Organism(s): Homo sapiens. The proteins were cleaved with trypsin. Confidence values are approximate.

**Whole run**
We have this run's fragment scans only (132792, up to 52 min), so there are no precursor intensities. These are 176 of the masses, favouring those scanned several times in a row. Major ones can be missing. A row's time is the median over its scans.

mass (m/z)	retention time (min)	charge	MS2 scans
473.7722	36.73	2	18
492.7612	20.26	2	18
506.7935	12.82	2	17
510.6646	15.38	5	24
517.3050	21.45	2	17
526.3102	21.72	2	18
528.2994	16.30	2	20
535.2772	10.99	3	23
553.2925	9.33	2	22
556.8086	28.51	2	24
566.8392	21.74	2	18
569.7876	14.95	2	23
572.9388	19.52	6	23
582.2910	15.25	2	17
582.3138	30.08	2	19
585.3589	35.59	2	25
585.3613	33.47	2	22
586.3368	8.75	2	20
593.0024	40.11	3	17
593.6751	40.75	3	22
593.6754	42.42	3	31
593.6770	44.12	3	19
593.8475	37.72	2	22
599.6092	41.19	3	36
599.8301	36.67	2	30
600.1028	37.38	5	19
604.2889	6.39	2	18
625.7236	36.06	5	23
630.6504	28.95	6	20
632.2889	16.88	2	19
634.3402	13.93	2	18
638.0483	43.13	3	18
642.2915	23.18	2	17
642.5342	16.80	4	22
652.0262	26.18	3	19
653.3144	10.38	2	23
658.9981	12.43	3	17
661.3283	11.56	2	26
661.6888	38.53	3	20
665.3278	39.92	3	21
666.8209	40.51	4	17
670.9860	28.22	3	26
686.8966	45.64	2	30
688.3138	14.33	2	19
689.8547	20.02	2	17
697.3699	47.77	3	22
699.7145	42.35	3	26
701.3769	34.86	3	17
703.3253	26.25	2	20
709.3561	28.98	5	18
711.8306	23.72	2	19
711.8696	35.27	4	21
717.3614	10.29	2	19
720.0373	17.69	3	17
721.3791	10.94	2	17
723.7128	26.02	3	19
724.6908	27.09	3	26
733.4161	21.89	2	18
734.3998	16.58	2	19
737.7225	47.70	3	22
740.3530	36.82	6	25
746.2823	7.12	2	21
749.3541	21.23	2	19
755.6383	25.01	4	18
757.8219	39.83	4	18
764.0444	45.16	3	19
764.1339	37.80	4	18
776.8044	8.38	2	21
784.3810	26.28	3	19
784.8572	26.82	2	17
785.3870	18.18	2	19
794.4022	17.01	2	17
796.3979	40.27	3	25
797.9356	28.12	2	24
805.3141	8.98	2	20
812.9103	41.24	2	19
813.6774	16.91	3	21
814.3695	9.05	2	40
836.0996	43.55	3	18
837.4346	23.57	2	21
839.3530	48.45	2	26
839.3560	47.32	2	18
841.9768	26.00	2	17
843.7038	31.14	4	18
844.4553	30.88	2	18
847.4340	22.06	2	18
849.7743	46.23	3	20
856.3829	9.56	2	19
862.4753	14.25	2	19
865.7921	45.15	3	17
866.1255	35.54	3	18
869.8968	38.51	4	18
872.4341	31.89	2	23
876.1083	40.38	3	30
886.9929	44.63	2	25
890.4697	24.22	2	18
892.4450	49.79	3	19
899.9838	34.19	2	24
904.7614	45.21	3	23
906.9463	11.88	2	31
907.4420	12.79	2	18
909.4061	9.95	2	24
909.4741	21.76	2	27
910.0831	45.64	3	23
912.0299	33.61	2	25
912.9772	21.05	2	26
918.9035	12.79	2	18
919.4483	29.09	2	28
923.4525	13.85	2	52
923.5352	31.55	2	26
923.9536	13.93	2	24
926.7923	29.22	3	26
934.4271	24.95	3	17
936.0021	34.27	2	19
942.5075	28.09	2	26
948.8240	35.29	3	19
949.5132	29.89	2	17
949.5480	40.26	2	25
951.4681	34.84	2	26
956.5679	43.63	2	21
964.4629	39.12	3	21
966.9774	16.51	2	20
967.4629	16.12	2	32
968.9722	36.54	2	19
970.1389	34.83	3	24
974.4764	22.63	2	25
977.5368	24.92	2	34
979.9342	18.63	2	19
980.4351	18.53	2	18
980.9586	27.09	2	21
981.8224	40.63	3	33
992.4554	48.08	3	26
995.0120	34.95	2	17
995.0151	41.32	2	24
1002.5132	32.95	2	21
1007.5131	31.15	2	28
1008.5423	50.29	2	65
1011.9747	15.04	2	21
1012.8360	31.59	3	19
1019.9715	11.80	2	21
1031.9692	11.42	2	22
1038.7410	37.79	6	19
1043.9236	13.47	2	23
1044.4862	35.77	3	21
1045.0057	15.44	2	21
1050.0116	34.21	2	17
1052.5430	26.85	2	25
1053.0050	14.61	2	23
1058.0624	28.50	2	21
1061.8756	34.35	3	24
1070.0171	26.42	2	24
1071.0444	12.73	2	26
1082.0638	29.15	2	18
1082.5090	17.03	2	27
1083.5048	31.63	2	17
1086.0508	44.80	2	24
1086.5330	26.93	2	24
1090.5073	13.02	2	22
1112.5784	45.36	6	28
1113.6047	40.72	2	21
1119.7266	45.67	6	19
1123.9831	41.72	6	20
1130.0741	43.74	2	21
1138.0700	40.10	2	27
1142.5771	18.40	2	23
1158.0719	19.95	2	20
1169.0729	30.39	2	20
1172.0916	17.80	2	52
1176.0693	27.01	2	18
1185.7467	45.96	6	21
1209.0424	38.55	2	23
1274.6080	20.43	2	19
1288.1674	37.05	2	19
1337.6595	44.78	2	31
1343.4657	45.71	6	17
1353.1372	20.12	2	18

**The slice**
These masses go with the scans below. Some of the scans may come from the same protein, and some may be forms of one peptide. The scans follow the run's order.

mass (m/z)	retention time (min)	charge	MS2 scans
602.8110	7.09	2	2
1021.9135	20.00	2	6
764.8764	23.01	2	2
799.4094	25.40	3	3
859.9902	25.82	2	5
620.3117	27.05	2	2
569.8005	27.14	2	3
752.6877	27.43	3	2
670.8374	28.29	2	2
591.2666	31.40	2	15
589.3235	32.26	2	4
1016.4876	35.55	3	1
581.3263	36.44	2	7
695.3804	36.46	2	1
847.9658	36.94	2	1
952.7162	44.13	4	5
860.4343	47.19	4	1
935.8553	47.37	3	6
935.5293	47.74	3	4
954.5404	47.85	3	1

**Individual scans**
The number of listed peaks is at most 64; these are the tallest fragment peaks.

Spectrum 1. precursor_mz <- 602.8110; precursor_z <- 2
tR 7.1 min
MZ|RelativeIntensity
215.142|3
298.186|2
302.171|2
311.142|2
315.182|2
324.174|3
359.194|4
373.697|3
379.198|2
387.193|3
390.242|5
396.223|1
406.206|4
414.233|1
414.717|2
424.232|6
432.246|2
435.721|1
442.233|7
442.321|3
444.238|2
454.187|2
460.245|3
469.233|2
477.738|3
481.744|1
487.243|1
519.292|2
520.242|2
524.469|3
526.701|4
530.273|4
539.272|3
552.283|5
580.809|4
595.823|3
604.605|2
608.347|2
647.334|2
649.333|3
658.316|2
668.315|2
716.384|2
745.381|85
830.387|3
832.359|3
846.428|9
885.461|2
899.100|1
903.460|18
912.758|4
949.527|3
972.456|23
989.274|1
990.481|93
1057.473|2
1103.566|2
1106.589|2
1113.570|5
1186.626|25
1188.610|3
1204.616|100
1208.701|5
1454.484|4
Top candidate: TLSGTPEESKR
Assignment confidence: almost certain, 99%
Source protein: a variant or close relative of Collagen alpha-3(VI) chain (COL6A3, P12111)
Matched peaks: 390.242 is y3, 519.292 is y4, 745.381 is y6, 846.428 is y7, 903.460 is y8, 990.481 is y9, 1103.566 is y10, 552.283 is y10++, 215.142 is b2, 302.171 is b3, 359.194 is b4, 460.245 is b5, 414.717 is y7-H2O++, 972.456 is y9-H2O, 442.233 is b5-H2O, 539.272 is b6-H2O, 668.315 is b7-H2O, 432.246 is a5, 1204.616 is precursor

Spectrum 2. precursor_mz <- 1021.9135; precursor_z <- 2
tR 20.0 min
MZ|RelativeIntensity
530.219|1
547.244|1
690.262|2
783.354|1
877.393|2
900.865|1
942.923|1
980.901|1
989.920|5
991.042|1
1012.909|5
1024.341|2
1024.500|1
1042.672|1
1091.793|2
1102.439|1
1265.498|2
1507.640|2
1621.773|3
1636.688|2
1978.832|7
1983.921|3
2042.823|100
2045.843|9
Top candidate: M(+15.99)PYEC(+57.02)GPSLDVC(+57.02)AQDER
Assignment confidence: about even, 60%
Source protein: Complement component C7 (C7, P10643), if the peptide is right
Matched peaks: 547.244 is y4, 877.393 is y7, 1265.498 is b11, 530.219 is y4-NH3, 989.920 is precursor-CH4SO++, 1012.909 is precursor-H2O++, 2042.823 is precursor

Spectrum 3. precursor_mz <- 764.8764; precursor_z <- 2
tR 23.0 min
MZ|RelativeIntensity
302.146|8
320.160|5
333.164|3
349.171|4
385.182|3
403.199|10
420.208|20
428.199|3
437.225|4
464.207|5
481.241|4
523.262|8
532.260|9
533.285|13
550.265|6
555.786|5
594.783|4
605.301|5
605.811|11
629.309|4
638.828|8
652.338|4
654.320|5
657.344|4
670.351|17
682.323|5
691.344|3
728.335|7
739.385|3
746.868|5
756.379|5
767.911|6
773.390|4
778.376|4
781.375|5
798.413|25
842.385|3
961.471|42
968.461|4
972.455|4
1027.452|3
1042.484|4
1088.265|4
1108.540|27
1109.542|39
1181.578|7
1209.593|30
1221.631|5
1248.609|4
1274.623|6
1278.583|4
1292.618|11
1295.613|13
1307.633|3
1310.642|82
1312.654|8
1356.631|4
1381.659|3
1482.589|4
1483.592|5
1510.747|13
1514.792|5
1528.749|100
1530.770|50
Top candidate: FATTFYQHLADSK
Assignment confidence: almost certain, 99%
Source protein: Antithrombin-III (SERPINC1, P01008)
Matched peaks: 349.171 is y3, 420.208 is y4, 533.285 is y5, 670.351 is y6, 798.413 is y7, 961.471 is y8, 481.241 is y8++, 1108.540 is y9, 1209.593 is y10, 605.301 is y10++, 1310.642 is y11, 1381.659 is y12, 691.344 is y12++, 320.160 is b3, 1109.542 is b9, 1295.613 is b11, 652.338 is y6-H2O, 781.375 is y7-NH3, 1292.618 is y11-H2O, 682.323 is y12-H2O++, 302.146 is b3-H2O, 403.199 is b4-H2O, 550.265 is b5-H2O, 842.385 is b7-NH3, 1278.583 is b11-NH3, 1528.749 is precursor

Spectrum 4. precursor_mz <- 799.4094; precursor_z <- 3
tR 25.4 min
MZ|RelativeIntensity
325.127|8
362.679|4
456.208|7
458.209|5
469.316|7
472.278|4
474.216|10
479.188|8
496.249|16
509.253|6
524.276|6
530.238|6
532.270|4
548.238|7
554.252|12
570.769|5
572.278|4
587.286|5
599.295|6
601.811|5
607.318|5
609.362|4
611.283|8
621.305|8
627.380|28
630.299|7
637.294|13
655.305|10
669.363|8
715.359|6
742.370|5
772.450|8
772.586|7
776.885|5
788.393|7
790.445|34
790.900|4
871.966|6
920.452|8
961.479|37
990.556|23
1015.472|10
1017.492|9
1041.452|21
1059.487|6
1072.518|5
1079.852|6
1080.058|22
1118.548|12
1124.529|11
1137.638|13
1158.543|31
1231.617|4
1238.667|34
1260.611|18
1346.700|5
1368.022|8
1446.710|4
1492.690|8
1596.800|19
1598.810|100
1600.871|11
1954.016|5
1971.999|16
Top candidate: THSVETPYGSVTFTVYGTPKPK
Assignment confidence: almost certain, 99%
Source protein: Protein NDRG2 (NDRG2, Q9UN36)
Matched peaks: 469.316 is y4, 627.380 is y6, 790.445 is y7, 990.556 is y9, 1137.638 is y10, 1238.667 is y11, 1971.999 is y18, 554.252 is b5, 655.305 is b6, 458.209 is b8++, 1059.487 is b10, 530.238 is b10++, 1158.543 is b11, 630.299 is b12++, 609.362 is y6-H2O, 1954.016 is y18-H2O, 637.294 is b6-H2O, 1041.452 is b10-H2O, 570.769 is b11-H2O++, 621.305 is b12-H2O++

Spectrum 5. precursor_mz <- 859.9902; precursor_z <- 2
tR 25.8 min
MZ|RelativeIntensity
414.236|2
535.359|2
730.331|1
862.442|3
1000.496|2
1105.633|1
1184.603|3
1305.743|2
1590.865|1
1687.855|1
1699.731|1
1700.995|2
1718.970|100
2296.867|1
Top candidate: ASQARLHYLSGFIKK
Assignment confidence: about even, 60%
Source protein: Androglobin (ADGB, Q8N7X0), if the peptide is right
Matched peaks: 535.359 is y4, 1184.603 is b11, 1718.970 is precursor

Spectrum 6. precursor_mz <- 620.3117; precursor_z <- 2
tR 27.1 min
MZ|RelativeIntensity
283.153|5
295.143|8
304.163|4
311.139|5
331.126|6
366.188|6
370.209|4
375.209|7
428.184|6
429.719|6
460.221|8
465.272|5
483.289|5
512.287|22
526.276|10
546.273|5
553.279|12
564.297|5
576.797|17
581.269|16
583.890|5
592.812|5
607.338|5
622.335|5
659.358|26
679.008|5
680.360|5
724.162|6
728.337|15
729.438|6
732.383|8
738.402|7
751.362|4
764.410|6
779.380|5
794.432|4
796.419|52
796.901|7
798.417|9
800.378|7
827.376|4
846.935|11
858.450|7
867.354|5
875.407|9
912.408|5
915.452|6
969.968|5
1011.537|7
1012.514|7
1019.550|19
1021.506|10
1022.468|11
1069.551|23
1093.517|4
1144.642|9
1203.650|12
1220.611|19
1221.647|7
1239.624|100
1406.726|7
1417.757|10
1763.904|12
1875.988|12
Top candidate: SDQIHFFFAK
Assignment confidence: almost certain, 99%
Source protein: Antithrombin-III (SERPINC1, P01008)
Matched peaks: 512.287 is y4, 659.358 is y5, 796.419 is y6, 576.797 is y9++, 331.126 is b3, 581.269 is b5, 728.337 is b6, 875.407 is b7, 1022.468 is b8, 1093.517 is b9, 1239.624 is precursor, 526.276 is internal QIHF

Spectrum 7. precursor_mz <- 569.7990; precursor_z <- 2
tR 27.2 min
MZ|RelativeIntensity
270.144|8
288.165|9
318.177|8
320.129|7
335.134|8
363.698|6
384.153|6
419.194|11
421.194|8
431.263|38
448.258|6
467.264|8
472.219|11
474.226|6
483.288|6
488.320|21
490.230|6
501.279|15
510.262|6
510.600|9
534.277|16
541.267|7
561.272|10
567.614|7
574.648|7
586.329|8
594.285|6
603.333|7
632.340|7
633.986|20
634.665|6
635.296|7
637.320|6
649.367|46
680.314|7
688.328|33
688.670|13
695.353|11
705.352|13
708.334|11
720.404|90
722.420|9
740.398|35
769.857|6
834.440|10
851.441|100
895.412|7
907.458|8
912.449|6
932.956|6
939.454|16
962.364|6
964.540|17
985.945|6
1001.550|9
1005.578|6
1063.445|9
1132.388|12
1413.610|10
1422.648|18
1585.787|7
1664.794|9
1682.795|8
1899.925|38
Top candidate: SSIMAFAIGNK
Assignment confidence: almost certain, 99%
Source protein: Collagen alpha-3(VI) chain (COL6A3, P12111)
Matched peaks: 318.177 is y3, 431.263 is y4, 649.367 is y6, 720.404 is y7, 851.441 is y8, 964.540 is y9, 419.194 is b4, 490.230 is b5, 708.334 is b7, 632.340 is y6-NH3, 270.144 is b3-H2O, 472.219 is b5-H2O

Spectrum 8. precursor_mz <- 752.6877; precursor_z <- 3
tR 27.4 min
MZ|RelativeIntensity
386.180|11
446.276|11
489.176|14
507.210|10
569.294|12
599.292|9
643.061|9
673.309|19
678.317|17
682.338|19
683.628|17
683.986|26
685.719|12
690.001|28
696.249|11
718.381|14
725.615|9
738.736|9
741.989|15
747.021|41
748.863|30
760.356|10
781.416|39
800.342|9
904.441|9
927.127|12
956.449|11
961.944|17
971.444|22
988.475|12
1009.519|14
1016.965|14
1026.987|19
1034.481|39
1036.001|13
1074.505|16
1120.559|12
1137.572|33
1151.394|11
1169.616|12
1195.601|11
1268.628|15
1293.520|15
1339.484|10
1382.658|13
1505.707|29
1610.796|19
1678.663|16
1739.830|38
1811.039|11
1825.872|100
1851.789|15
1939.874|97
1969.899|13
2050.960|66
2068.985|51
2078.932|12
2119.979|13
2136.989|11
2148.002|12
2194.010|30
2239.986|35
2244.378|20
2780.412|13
Top candidate: TSQNSELNNMQDLVEDYKK
Assignment confidence: almost certain, 99%
Source protein: Keratin, type II cytoskeletal 2 epidermal (KRT2, P35908) (or a close relative), a common contaminant
Matched peaks: 682.338 is y5, 781.416 is y6, 1009.519 is y8, 1137.572 is y9, 569.294 is y9++, 1268.628 is y10, 1382.658 is y11, 748.863 is y12++, 1825.872 is y15, 1939.874 is y16, 1034.481 is y17++, 760.356 is b7, 1120.559 is y9-NH3, 904.441 is y15-H2O++, 961.944 is y16-NH3++, 2050.960 is y17-NH3, 2136.989 is y18-H2O, 747.021 is precursor-NH3+++, 489.176 is internal NMQD, 507.210 is internal VEDY

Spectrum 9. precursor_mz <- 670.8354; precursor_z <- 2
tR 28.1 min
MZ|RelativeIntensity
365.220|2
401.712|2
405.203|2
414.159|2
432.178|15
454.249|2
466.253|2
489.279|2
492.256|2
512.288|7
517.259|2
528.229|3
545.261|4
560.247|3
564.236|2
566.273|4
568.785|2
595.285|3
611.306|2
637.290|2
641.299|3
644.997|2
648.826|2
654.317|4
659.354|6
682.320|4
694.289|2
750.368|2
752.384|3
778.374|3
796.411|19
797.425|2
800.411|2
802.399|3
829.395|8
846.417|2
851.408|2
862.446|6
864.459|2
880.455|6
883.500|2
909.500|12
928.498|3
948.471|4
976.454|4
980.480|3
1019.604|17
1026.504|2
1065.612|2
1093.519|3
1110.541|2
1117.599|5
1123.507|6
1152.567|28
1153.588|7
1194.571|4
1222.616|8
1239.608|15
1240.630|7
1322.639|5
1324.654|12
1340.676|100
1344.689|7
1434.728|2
Against scan 6, the neutral mass is about 101.05 Da heavier. The peaks in common include scan 6's y4, y5 and y6. Shifted by that mass: scan 6's b3 to 432.178 (b4 here), b5 to 682.320 (b6 here), b6 to 829.395 (b7 here), b7 to 976.454 (b8 here), b8 to 1123.507 (b9 here).
Top candidate: TSDQIHFFFAK
Assignment confidence: almost certain, 99%
Source protein: Antithrombin-III (SERPINC1, P01008)
Matched peaks: 365.220 is y3, 512.288 is y4, 659.354 is y5, 796.411 is y6, 909.500 is y7, 1152.567 is y9, 1239.608 is y10, 432.178 is b4, 545.261 is b5, 682.320 is b6, 829.395 is b7, 976.454 is b8, 1123.507 is b9, 1194.571 is b10, 611.306 is y10-H2O++, 414.159 is b4-H2O, 528.229 is b5-NH3, 517.259 is a5

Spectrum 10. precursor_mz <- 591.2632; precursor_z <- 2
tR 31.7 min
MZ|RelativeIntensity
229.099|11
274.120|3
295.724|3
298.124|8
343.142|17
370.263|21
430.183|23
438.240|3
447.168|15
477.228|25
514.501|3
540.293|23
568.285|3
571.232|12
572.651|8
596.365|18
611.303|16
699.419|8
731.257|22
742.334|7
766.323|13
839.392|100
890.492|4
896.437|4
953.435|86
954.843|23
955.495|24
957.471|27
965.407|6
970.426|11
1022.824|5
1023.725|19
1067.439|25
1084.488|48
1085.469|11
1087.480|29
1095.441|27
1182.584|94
Top candidate: PMNPMC(+57.02)IYR
Assignment confidence: highly likely, 90%
Source protein: Antithrombin-III (SERPINC1, P01008)
Matched peaks: 611.303 is y4, 742.334 is y5, 839.392 is y6, 953.435 is y7, 477.228 is y7++, 1084.488 is y8, 229.099 is b2, 343.142 is b3, 571.232 is b5, 731.257 is b6, 1067.439 is y8-NH3, 274.120 is internal C(+57.02)I

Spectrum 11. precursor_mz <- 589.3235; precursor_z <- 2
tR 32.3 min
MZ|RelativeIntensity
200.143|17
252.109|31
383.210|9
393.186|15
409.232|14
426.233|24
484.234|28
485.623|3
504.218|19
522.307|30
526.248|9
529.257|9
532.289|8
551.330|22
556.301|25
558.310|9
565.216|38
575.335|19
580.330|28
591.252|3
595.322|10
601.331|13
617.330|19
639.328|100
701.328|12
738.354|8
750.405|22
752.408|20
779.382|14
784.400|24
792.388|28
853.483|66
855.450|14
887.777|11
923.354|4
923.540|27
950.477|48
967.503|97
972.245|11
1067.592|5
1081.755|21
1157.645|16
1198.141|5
Top candidate: PLNTIIFM(+15.99)GR
Assignment confidence: more likely than not, 75%
Source protein: Antithrombin-III (SERPINC1, P01008), if the peptide is right
Matched peaks: 526.248 is y4, 639.328 is y5, 752.408 is y6, 967.503 is y8, 426.233 is b4, 950.477 is y8-NH3, 532.289 is y9-NH3++

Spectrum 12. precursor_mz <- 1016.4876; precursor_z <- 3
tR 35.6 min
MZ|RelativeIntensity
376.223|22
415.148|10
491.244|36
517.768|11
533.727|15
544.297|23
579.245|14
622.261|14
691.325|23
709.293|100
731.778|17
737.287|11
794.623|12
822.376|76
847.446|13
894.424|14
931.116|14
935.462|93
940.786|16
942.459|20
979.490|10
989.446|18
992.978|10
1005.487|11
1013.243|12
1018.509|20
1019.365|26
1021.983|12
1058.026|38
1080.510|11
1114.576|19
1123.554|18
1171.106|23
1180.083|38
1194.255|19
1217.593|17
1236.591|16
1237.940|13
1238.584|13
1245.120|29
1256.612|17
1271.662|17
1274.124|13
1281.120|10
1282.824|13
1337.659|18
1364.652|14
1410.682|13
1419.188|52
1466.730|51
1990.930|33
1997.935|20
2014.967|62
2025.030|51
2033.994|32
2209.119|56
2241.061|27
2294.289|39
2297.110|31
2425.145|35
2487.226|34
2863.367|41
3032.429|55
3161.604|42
Top candidate: unidentified

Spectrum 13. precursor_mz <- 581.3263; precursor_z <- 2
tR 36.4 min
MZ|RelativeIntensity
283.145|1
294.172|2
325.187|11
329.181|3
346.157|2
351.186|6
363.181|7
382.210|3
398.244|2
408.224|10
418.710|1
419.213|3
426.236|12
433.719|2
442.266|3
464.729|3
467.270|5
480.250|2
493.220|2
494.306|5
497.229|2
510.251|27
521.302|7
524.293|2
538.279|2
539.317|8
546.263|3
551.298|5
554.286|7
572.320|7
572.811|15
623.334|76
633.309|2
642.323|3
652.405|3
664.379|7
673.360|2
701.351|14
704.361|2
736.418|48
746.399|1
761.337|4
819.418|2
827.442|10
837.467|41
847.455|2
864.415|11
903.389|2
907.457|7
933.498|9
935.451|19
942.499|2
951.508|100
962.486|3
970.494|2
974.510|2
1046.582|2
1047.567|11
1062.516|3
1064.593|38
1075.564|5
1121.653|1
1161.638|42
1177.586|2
Top candidate: PLNTIIFMGR
Assignment confidence: almost certain, 99%
Source protein: Antithrombin-III (SERPINC1, P01008)
Matched peaks: 363.181 is y3, 510.251 is y4, 623.334 is y5, 736.418 is y6, 837.467 is y7, 951.508 is y8, 1064.593 is y9, 325.187 is b3, 426.236 is b4, 539.317 is b5, 652.405 is b6, 346.157 is y3-NH3, 493.220 is y4-NH3, 933.498 is y8-H2O, 1046.582 is y9-H2O, 1047.567 is y9-NH3, 408.224 is b4-H2O, 572.320 is precursor-H2O++, 572.811 is precursor-NH3++, 1161.638 is precursor, 329.181 is internal LNT, 442.266 is internal LNTI

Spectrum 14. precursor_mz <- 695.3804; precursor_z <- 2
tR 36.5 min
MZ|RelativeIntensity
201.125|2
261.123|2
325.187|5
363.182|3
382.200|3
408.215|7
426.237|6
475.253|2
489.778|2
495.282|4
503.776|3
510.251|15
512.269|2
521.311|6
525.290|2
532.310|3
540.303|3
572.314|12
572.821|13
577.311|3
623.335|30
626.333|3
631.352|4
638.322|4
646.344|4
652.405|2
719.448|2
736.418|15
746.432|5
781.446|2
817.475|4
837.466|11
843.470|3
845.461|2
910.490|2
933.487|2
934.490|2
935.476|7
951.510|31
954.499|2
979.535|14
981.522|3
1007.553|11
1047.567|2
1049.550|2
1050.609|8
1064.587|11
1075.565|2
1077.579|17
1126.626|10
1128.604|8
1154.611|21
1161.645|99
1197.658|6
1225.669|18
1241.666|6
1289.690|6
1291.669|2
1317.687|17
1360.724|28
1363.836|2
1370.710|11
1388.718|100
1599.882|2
Against scan 13, the neutral mass is about 228.11 Da heavier. Shared peaks include scan 13's y3, y4, y5, y6, y7, y8 and y9.
Top candidate: EVPLNTIIFMGR
Assignment confidence: almost certain, 99%
Source protein: Antithrombin-III (SERPINC1, P01008)
Matched peaks: 363.182 is y3, 510.251 is y4, 623.335 is y5, 736.418 is y6, 837.466 is y7, 951.510 is y8, 1064.587 is y9, 1161.645 is y10, 934.490 is y8-NH3, 1047.567 is y9-NH3, 201.125 is a2, 325.187 is internal PLN, 426.237 is internal PLNT, 652.405 is internal PLNTII

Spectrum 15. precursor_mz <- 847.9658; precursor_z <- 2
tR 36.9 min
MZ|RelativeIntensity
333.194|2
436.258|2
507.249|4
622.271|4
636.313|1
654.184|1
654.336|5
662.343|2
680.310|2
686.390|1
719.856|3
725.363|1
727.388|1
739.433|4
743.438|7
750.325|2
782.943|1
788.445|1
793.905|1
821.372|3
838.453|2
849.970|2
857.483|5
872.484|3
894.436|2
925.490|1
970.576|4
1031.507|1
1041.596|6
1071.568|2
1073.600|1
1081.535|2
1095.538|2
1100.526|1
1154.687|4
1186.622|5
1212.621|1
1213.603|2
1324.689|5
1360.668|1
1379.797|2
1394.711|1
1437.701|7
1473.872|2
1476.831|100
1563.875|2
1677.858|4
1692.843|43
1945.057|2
Top candidate: MSPPQLALNPSALLSR
Assignment confidence: almost certain, 99%
Source protein: Fetuin-B (FETUB, Q9UGM5)
Matched peaks: 743.438 is y7, 857.483 is y8, 970.576 is y9, 1041.596 is y10, 1154.687 is y11, 1379.797 is y13, 1476.831 is y14, 1563.875 is y15, 654.336 is b6, 725.363 is b7, 838.453 is b8, 636.313 is b6-H2O

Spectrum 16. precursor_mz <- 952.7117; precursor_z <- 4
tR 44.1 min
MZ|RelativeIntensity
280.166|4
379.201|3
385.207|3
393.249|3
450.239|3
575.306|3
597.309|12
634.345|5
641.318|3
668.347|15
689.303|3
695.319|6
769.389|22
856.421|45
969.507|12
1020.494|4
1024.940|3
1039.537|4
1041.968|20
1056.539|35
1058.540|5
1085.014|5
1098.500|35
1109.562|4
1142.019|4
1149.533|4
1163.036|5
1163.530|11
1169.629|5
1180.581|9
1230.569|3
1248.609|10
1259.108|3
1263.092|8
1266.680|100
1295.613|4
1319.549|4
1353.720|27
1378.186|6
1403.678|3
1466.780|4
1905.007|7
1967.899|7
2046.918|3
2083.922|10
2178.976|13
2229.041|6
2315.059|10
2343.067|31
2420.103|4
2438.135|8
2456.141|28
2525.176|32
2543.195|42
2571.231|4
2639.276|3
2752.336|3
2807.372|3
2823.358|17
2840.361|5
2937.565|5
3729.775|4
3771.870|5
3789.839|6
Top candidate: no confident match

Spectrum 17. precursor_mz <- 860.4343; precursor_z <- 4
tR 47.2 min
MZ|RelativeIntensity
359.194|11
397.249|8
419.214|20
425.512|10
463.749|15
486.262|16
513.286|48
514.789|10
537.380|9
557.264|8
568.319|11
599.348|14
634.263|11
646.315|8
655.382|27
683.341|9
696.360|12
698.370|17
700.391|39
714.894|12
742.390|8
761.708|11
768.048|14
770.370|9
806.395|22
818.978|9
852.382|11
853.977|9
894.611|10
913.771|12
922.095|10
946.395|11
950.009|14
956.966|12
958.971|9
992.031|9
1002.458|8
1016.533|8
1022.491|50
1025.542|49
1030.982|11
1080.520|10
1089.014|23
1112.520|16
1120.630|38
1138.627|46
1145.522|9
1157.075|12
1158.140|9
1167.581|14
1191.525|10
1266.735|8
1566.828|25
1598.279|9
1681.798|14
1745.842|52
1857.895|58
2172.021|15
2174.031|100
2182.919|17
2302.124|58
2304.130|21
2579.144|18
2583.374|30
Top candidate: VEKELTPEVLQEWLDELEEMMLVVHM(+15.99)PR
Assignment confidence: about even, 55%
Next best: VEKELTPEVLQEWLDELEEMM(+15.99)LVVHMPR - less likely, 15%; VEKELTPEVLQEWLDELEEM(+15.99)MLVVHMPR - less likely, 15%
The doubt is over which residue is modified.
Source protein: Antithrombin-III (SERPINC1, P01008)
Matched peaks (best match): 419.214 is y3, 1857.895 is y15, 1022.491 is y16++, 913.771 is y22+++, 486.262 is b4, 599.348 is b5, 700.391 is b6, 463.749 is b8++, 1025.542 is b9, 513.286 is b9++, 1138.627 is b10, 698.370 is b12++, 1112.520 is y9-NH3, 806.395 is y13-H2O++, 1120.630 is b10-H2O, 696.360 is internal PEVLQE

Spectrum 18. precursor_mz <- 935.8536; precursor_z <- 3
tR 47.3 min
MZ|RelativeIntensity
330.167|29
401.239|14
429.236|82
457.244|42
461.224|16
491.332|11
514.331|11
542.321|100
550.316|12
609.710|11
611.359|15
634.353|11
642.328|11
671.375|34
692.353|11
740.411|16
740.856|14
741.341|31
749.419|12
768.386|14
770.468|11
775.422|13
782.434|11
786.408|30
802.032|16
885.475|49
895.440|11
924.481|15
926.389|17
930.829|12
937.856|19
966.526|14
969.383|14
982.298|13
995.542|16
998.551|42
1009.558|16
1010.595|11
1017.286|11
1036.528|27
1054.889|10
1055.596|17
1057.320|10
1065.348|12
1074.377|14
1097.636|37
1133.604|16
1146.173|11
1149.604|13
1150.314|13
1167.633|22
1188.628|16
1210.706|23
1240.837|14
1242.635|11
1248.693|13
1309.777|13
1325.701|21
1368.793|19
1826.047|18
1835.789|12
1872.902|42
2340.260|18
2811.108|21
Top candidate: ITDVIPSEAINELTVLVLVN(+0.98)TIYFK
Assignment confidence: highly likely, 90%
Source protein: Antithrombin-III (SERPINC1, P01008)
Matched peaks: 457.244 is y3, 671.375 is y5, 786.408 is y6, 885.475 is y7, 998.551 is y8, 1097.636 is y9, 1210.706 is y10, 1309.777 is y11, 330.167 is b3, 429.236 is b4, 542.321 is b5, 768.386 is y6-H2O, 401.239 is a4

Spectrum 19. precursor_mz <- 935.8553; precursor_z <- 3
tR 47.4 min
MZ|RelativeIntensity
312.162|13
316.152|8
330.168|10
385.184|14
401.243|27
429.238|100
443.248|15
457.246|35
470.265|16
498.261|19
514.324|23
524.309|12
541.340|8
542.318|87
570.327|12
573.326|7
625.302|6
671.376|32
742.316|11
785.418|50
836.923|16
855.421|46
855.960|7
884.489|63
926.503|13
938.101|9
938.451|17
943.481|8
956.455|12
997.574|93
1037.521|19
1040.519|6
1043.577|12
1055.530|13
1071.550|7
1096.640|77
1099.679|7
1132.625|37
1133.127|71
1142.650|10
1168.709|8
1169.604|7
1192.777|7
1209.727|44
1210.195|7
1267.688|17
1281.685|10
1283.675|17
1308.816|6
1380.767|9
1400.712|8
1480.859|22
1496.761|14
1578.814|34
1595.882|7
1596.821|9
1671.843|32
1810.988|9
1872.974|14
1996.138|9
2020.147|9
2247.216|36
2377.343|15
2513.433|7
The same precursor as scan 18 and at about the same time. A modification may sit on another residue here, which would move the fragments between the two sites. The peaks in common include that scan's b3, b4, b5, y3 and y5.
Top candidate: ITDVIPSEAIN(+0.98)ELTVLVLVNTIYFK
Assignment confidence: highly likely, 90%
Source protein: Antithrombin-III (SERPINC1, P01008)
Matched peaks: 457.246 is y3, 570.327 is y4, 671.376 is y5, 785.418 is y6, 884.489 is y7, 997.574 is y8, 1096.640 is y9, 1209.727 is y10, 1132.625 is y20++, 2377.343 is y21, 330.168 is b3, 429.238 is b4, 542.318 is b5, 1596.821 is b15, 2247.216 is y20-NH3, 524.309 is b5-H2O, 1578.814 is b15-H2O, 401.243 is a4, 514.324 is a5, 316.152 is internal TDV, 443.248 is internal ELTV, 1133.127 is y20++ isotope

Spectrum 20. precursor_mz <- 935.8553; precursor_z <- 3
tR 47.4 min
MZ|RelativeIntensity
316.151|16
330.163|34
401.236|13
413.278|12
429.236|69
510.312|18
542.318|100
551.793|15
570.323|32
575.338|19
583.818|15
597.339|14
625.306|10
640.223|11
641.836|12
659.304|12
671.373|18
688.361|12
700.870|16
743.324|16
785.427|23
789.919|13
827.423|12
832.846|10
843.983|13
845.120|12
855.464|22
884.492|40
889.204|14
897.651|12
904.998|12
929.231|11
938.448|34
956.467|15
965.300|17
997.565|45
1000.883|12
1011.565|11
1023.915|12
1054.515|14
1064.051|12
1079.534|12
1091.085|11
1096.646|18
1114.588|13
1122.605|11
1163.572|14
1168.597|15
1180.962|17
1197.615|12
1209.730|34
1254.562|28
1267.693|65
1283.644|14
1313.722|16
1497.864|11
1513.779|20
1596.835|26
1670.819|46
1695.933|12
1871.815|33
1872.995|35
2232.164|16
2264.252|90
The same precursor as scan 19 and at about the same time. The peaks in common include that scan's b15, y4, y5, y6, y7, y8, y9 and y10.
Top candidate: ITDVIPSEAIN(+0.98)ELTVLVLVNTIYFK
Assignment confidence: more likely than not, 80%
Source protein: Antithrombin-III (SERPINC1, P01008), if the peptide is right
Matched peaks: 570.323 is y4, 671.373 is y5, 785.427 is y6, 884.492 is y7, 997.565 is y8, 1096.646 is y9, 1209.730 is y10, 2264.252 is y20, 330.163 is b3, 429.236 is b4, 542.318 is b5, 1283.644 is b12, 1596.835 is b15, 316.151 is internal TDV, 413.278 is internal TVLV

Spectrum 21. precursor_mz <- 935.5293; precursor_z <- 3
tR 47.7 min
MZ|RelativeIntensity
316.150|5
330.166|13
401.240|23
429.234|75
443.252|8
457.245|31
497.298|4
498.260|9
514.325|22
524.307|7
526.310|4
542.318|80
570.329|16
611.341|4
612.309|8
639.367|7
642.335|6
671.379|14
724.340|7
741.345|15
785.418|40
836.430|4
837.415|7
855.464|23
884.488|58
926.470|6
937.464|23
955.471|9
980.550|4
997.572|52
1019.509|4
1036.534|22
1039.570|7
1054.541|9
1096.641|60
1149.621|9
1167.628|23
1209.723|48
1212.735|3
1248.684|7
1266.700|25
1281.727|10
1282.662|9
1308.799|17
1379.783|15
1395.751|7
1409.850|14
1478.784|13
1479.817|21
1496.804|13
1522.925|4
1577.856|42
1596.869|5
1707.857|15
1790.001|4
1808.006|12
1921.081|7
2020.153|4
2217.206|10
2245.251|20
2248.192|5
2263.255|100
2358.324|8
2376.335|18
Relative to scan 18, the neutral mass is about 0.97 Da lighter. Recurring here: that scan's b3, b4, b5, y3 and y5. Shifted by that mass: scan 18's y6 to 785.418, y7 to 884.488, y8 to 997.572, y9 to 1096.641, y10 to 1209.723.
Top candidate: ITDVIPSEAINELTVLVLVNTIYFK
Assignment confidence: almost certain, 99%
Source protein: Antithrombin-III (SERPINC1, P01008)
Matched peaks: 457.245 is y3, 570.329 is y4, 671.379 is y5, 785.418 is y6, 884.488 is y7, 997.572 is y8, 1096.641 is y9, 1209.723 is y10, 1308.799 is y11, 1409.850 is y12, 1522.925 is y13, 2263.255 is y20, 2376.335 is y21, 330.166 is b3, 429.234 is b4, 542.318 is b5, 639.367 is b6, 1039.570 is b10, 1282.662 is b12, 1395.751 is b13, 1808.006 is b17, 1921.081 is b18, 2020.153 is b19, 980.550 is y8-NH3, 2245.251 is y20-H2O, 2358.324 is y21-H2O, 524.307 is b5-H2O, 1478.784 is b14-H2O, 1577.856 is b15-H2O, 1790.001 is b17-H2O, 401.240 is a4, 514.325 is a5, 316.150 is internal TDV, 443.252 is internal ELTV, 498.260 is internal PSEAI

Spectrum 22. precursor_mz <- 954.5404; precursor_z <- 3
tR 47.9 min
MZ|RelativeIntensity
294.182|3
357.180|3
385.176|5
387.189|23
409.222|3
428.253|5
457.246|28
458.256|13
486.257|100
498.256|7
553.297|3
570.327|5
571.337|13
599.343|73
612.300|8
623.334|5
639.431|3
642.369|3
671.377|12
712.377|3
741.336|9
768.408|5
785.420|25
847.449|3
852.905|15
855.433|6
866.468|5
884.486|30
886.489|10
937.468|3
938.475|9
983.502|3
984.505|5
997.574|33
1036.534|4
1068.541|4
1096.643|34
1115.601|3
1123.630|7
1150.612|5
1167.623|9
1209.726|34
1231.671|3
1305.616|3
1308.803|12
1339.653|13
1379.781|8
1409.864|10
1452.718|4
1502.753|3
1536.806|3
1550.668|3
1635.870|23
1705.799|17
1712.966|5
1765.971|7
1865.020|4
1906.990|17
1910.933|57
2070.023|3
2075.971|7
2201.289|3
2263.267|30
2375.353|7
Relative to scan 21, the neutral mass is about 57.03 Da heavier. The peaks in common include that scan's y5, y6, y7, y8, y9, y10, y11 and y20. Moved by the same mass: that scan's b3 to 387.189, b4 to 486.257, b5 to 599.343, b17 to 1865.020.
Top candidate: (+57.02)-ITDVIPSEAINELTVLVLVNTIYFK
Assignment confidence: more likely than not, 75%
Source protein: Antithrombin-III (SERPINC1, P01008), if the peptide is right
Matched peaks: 294.182 is y2, 457.246 is y3, 570.327 is y4, 671.377 is y5, 785.420 is y6, 884.486 is y7, 997.574 is y8, 1096.643 is y9, 1209.726 is y10, 1308.803 is y11, 2263.267 is y20, 387.189 is b3, 486.257 is b4, 599.343 is b5, 983.502 is b9, 1765.971 is b16, 1865.020 is b17, 553.297 is y4-NH3, 1123.630 is y20-NH3++, 357.180 is internal INE, 385.176 is internal PSEA, 428.253 is internal LVNT, 498.256 is internal PSEAI, 612.300 is internal PSEAIN

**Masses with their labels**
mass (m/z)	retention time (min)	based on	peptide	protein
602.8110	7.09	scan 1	TLSGTPEESKR	a variant or close relative of COL6A3
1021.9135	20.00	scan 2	M(+15.99)PYEC(+57.02)GPSLDVC(+57.02)AQDER (uncertain)	C7, if the peptide is right
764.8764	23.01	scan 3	FATTFYQHLADSK	SERPINC1
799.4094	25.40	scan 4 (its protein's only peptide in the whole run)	THSVETPYGSVTFTVYGTPKPK	NDRG2 (rests on one peptide)
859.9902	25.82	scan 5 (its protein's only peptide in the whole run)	ASQARLHYLSGFIKK (uncertain)	ADGB, if the peptide is right (rests on one peptide)
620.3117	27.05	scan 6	SDQIHFFFAK	SERPINC1
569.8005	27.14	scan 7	SSIMAFAIGNK	COL6A3
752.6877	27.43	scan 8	TSQNSELNNMQDLVEDYKK	KRT2 (or a close relative), a contaminant
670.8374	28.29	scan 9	TSDQIHFFFAK	SERPINC1
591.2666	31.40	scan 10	PMNPMC(+57.02)IYR	SERPINC1
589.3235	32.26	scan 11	PLNTIIFM(+15.99)GR (uncertain)	SERPINC1, if the peptide is right
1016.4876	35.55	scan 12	unlabelled	-
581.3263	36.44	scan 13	PLNTIIFMGR	SERPINC1
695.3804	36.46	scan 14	EVPLNTIIFMGR	SERPINC1
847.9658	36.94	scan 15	MSPPQLALNPSALLSR	FETUB
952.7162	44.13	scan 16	unlabelled	-
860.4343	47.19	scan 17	VEKELTPEVLQEWLDELEEMMLVVHM(+15.99)PR (site uncertain)	SERPINC1
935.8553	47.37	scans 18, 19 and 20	ITDVIPSEAINELTVLVLVN(+0.98)TIYFK	SERPINC1
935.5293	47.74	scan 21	ITDVIPSEAINELTVLVLVNTIYFK	SERPINC1
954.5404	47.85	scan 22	(+57.02)-ITDVIPSEAINELTVLVLVNTIYFK (uncertain)	SERPINC1, if the peptide is right

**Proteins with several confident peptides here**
- Scans 1 and 7: 2 peptides of Collagen alpha-3(VI) chain (COL6A3, P12111) or of its close relatives.
- Scans 3, 6, 9, 10, 13, 14, 17, 18, 19 and 21: 8 peptides of Antithrombin-III (SERPINC1, P01008). These scans cover residues 48-56, 90-102, 147-157, 230-254, 327-354 and 446-457 of its 464 residues. Scans 11, 20 and 22 may belong here too.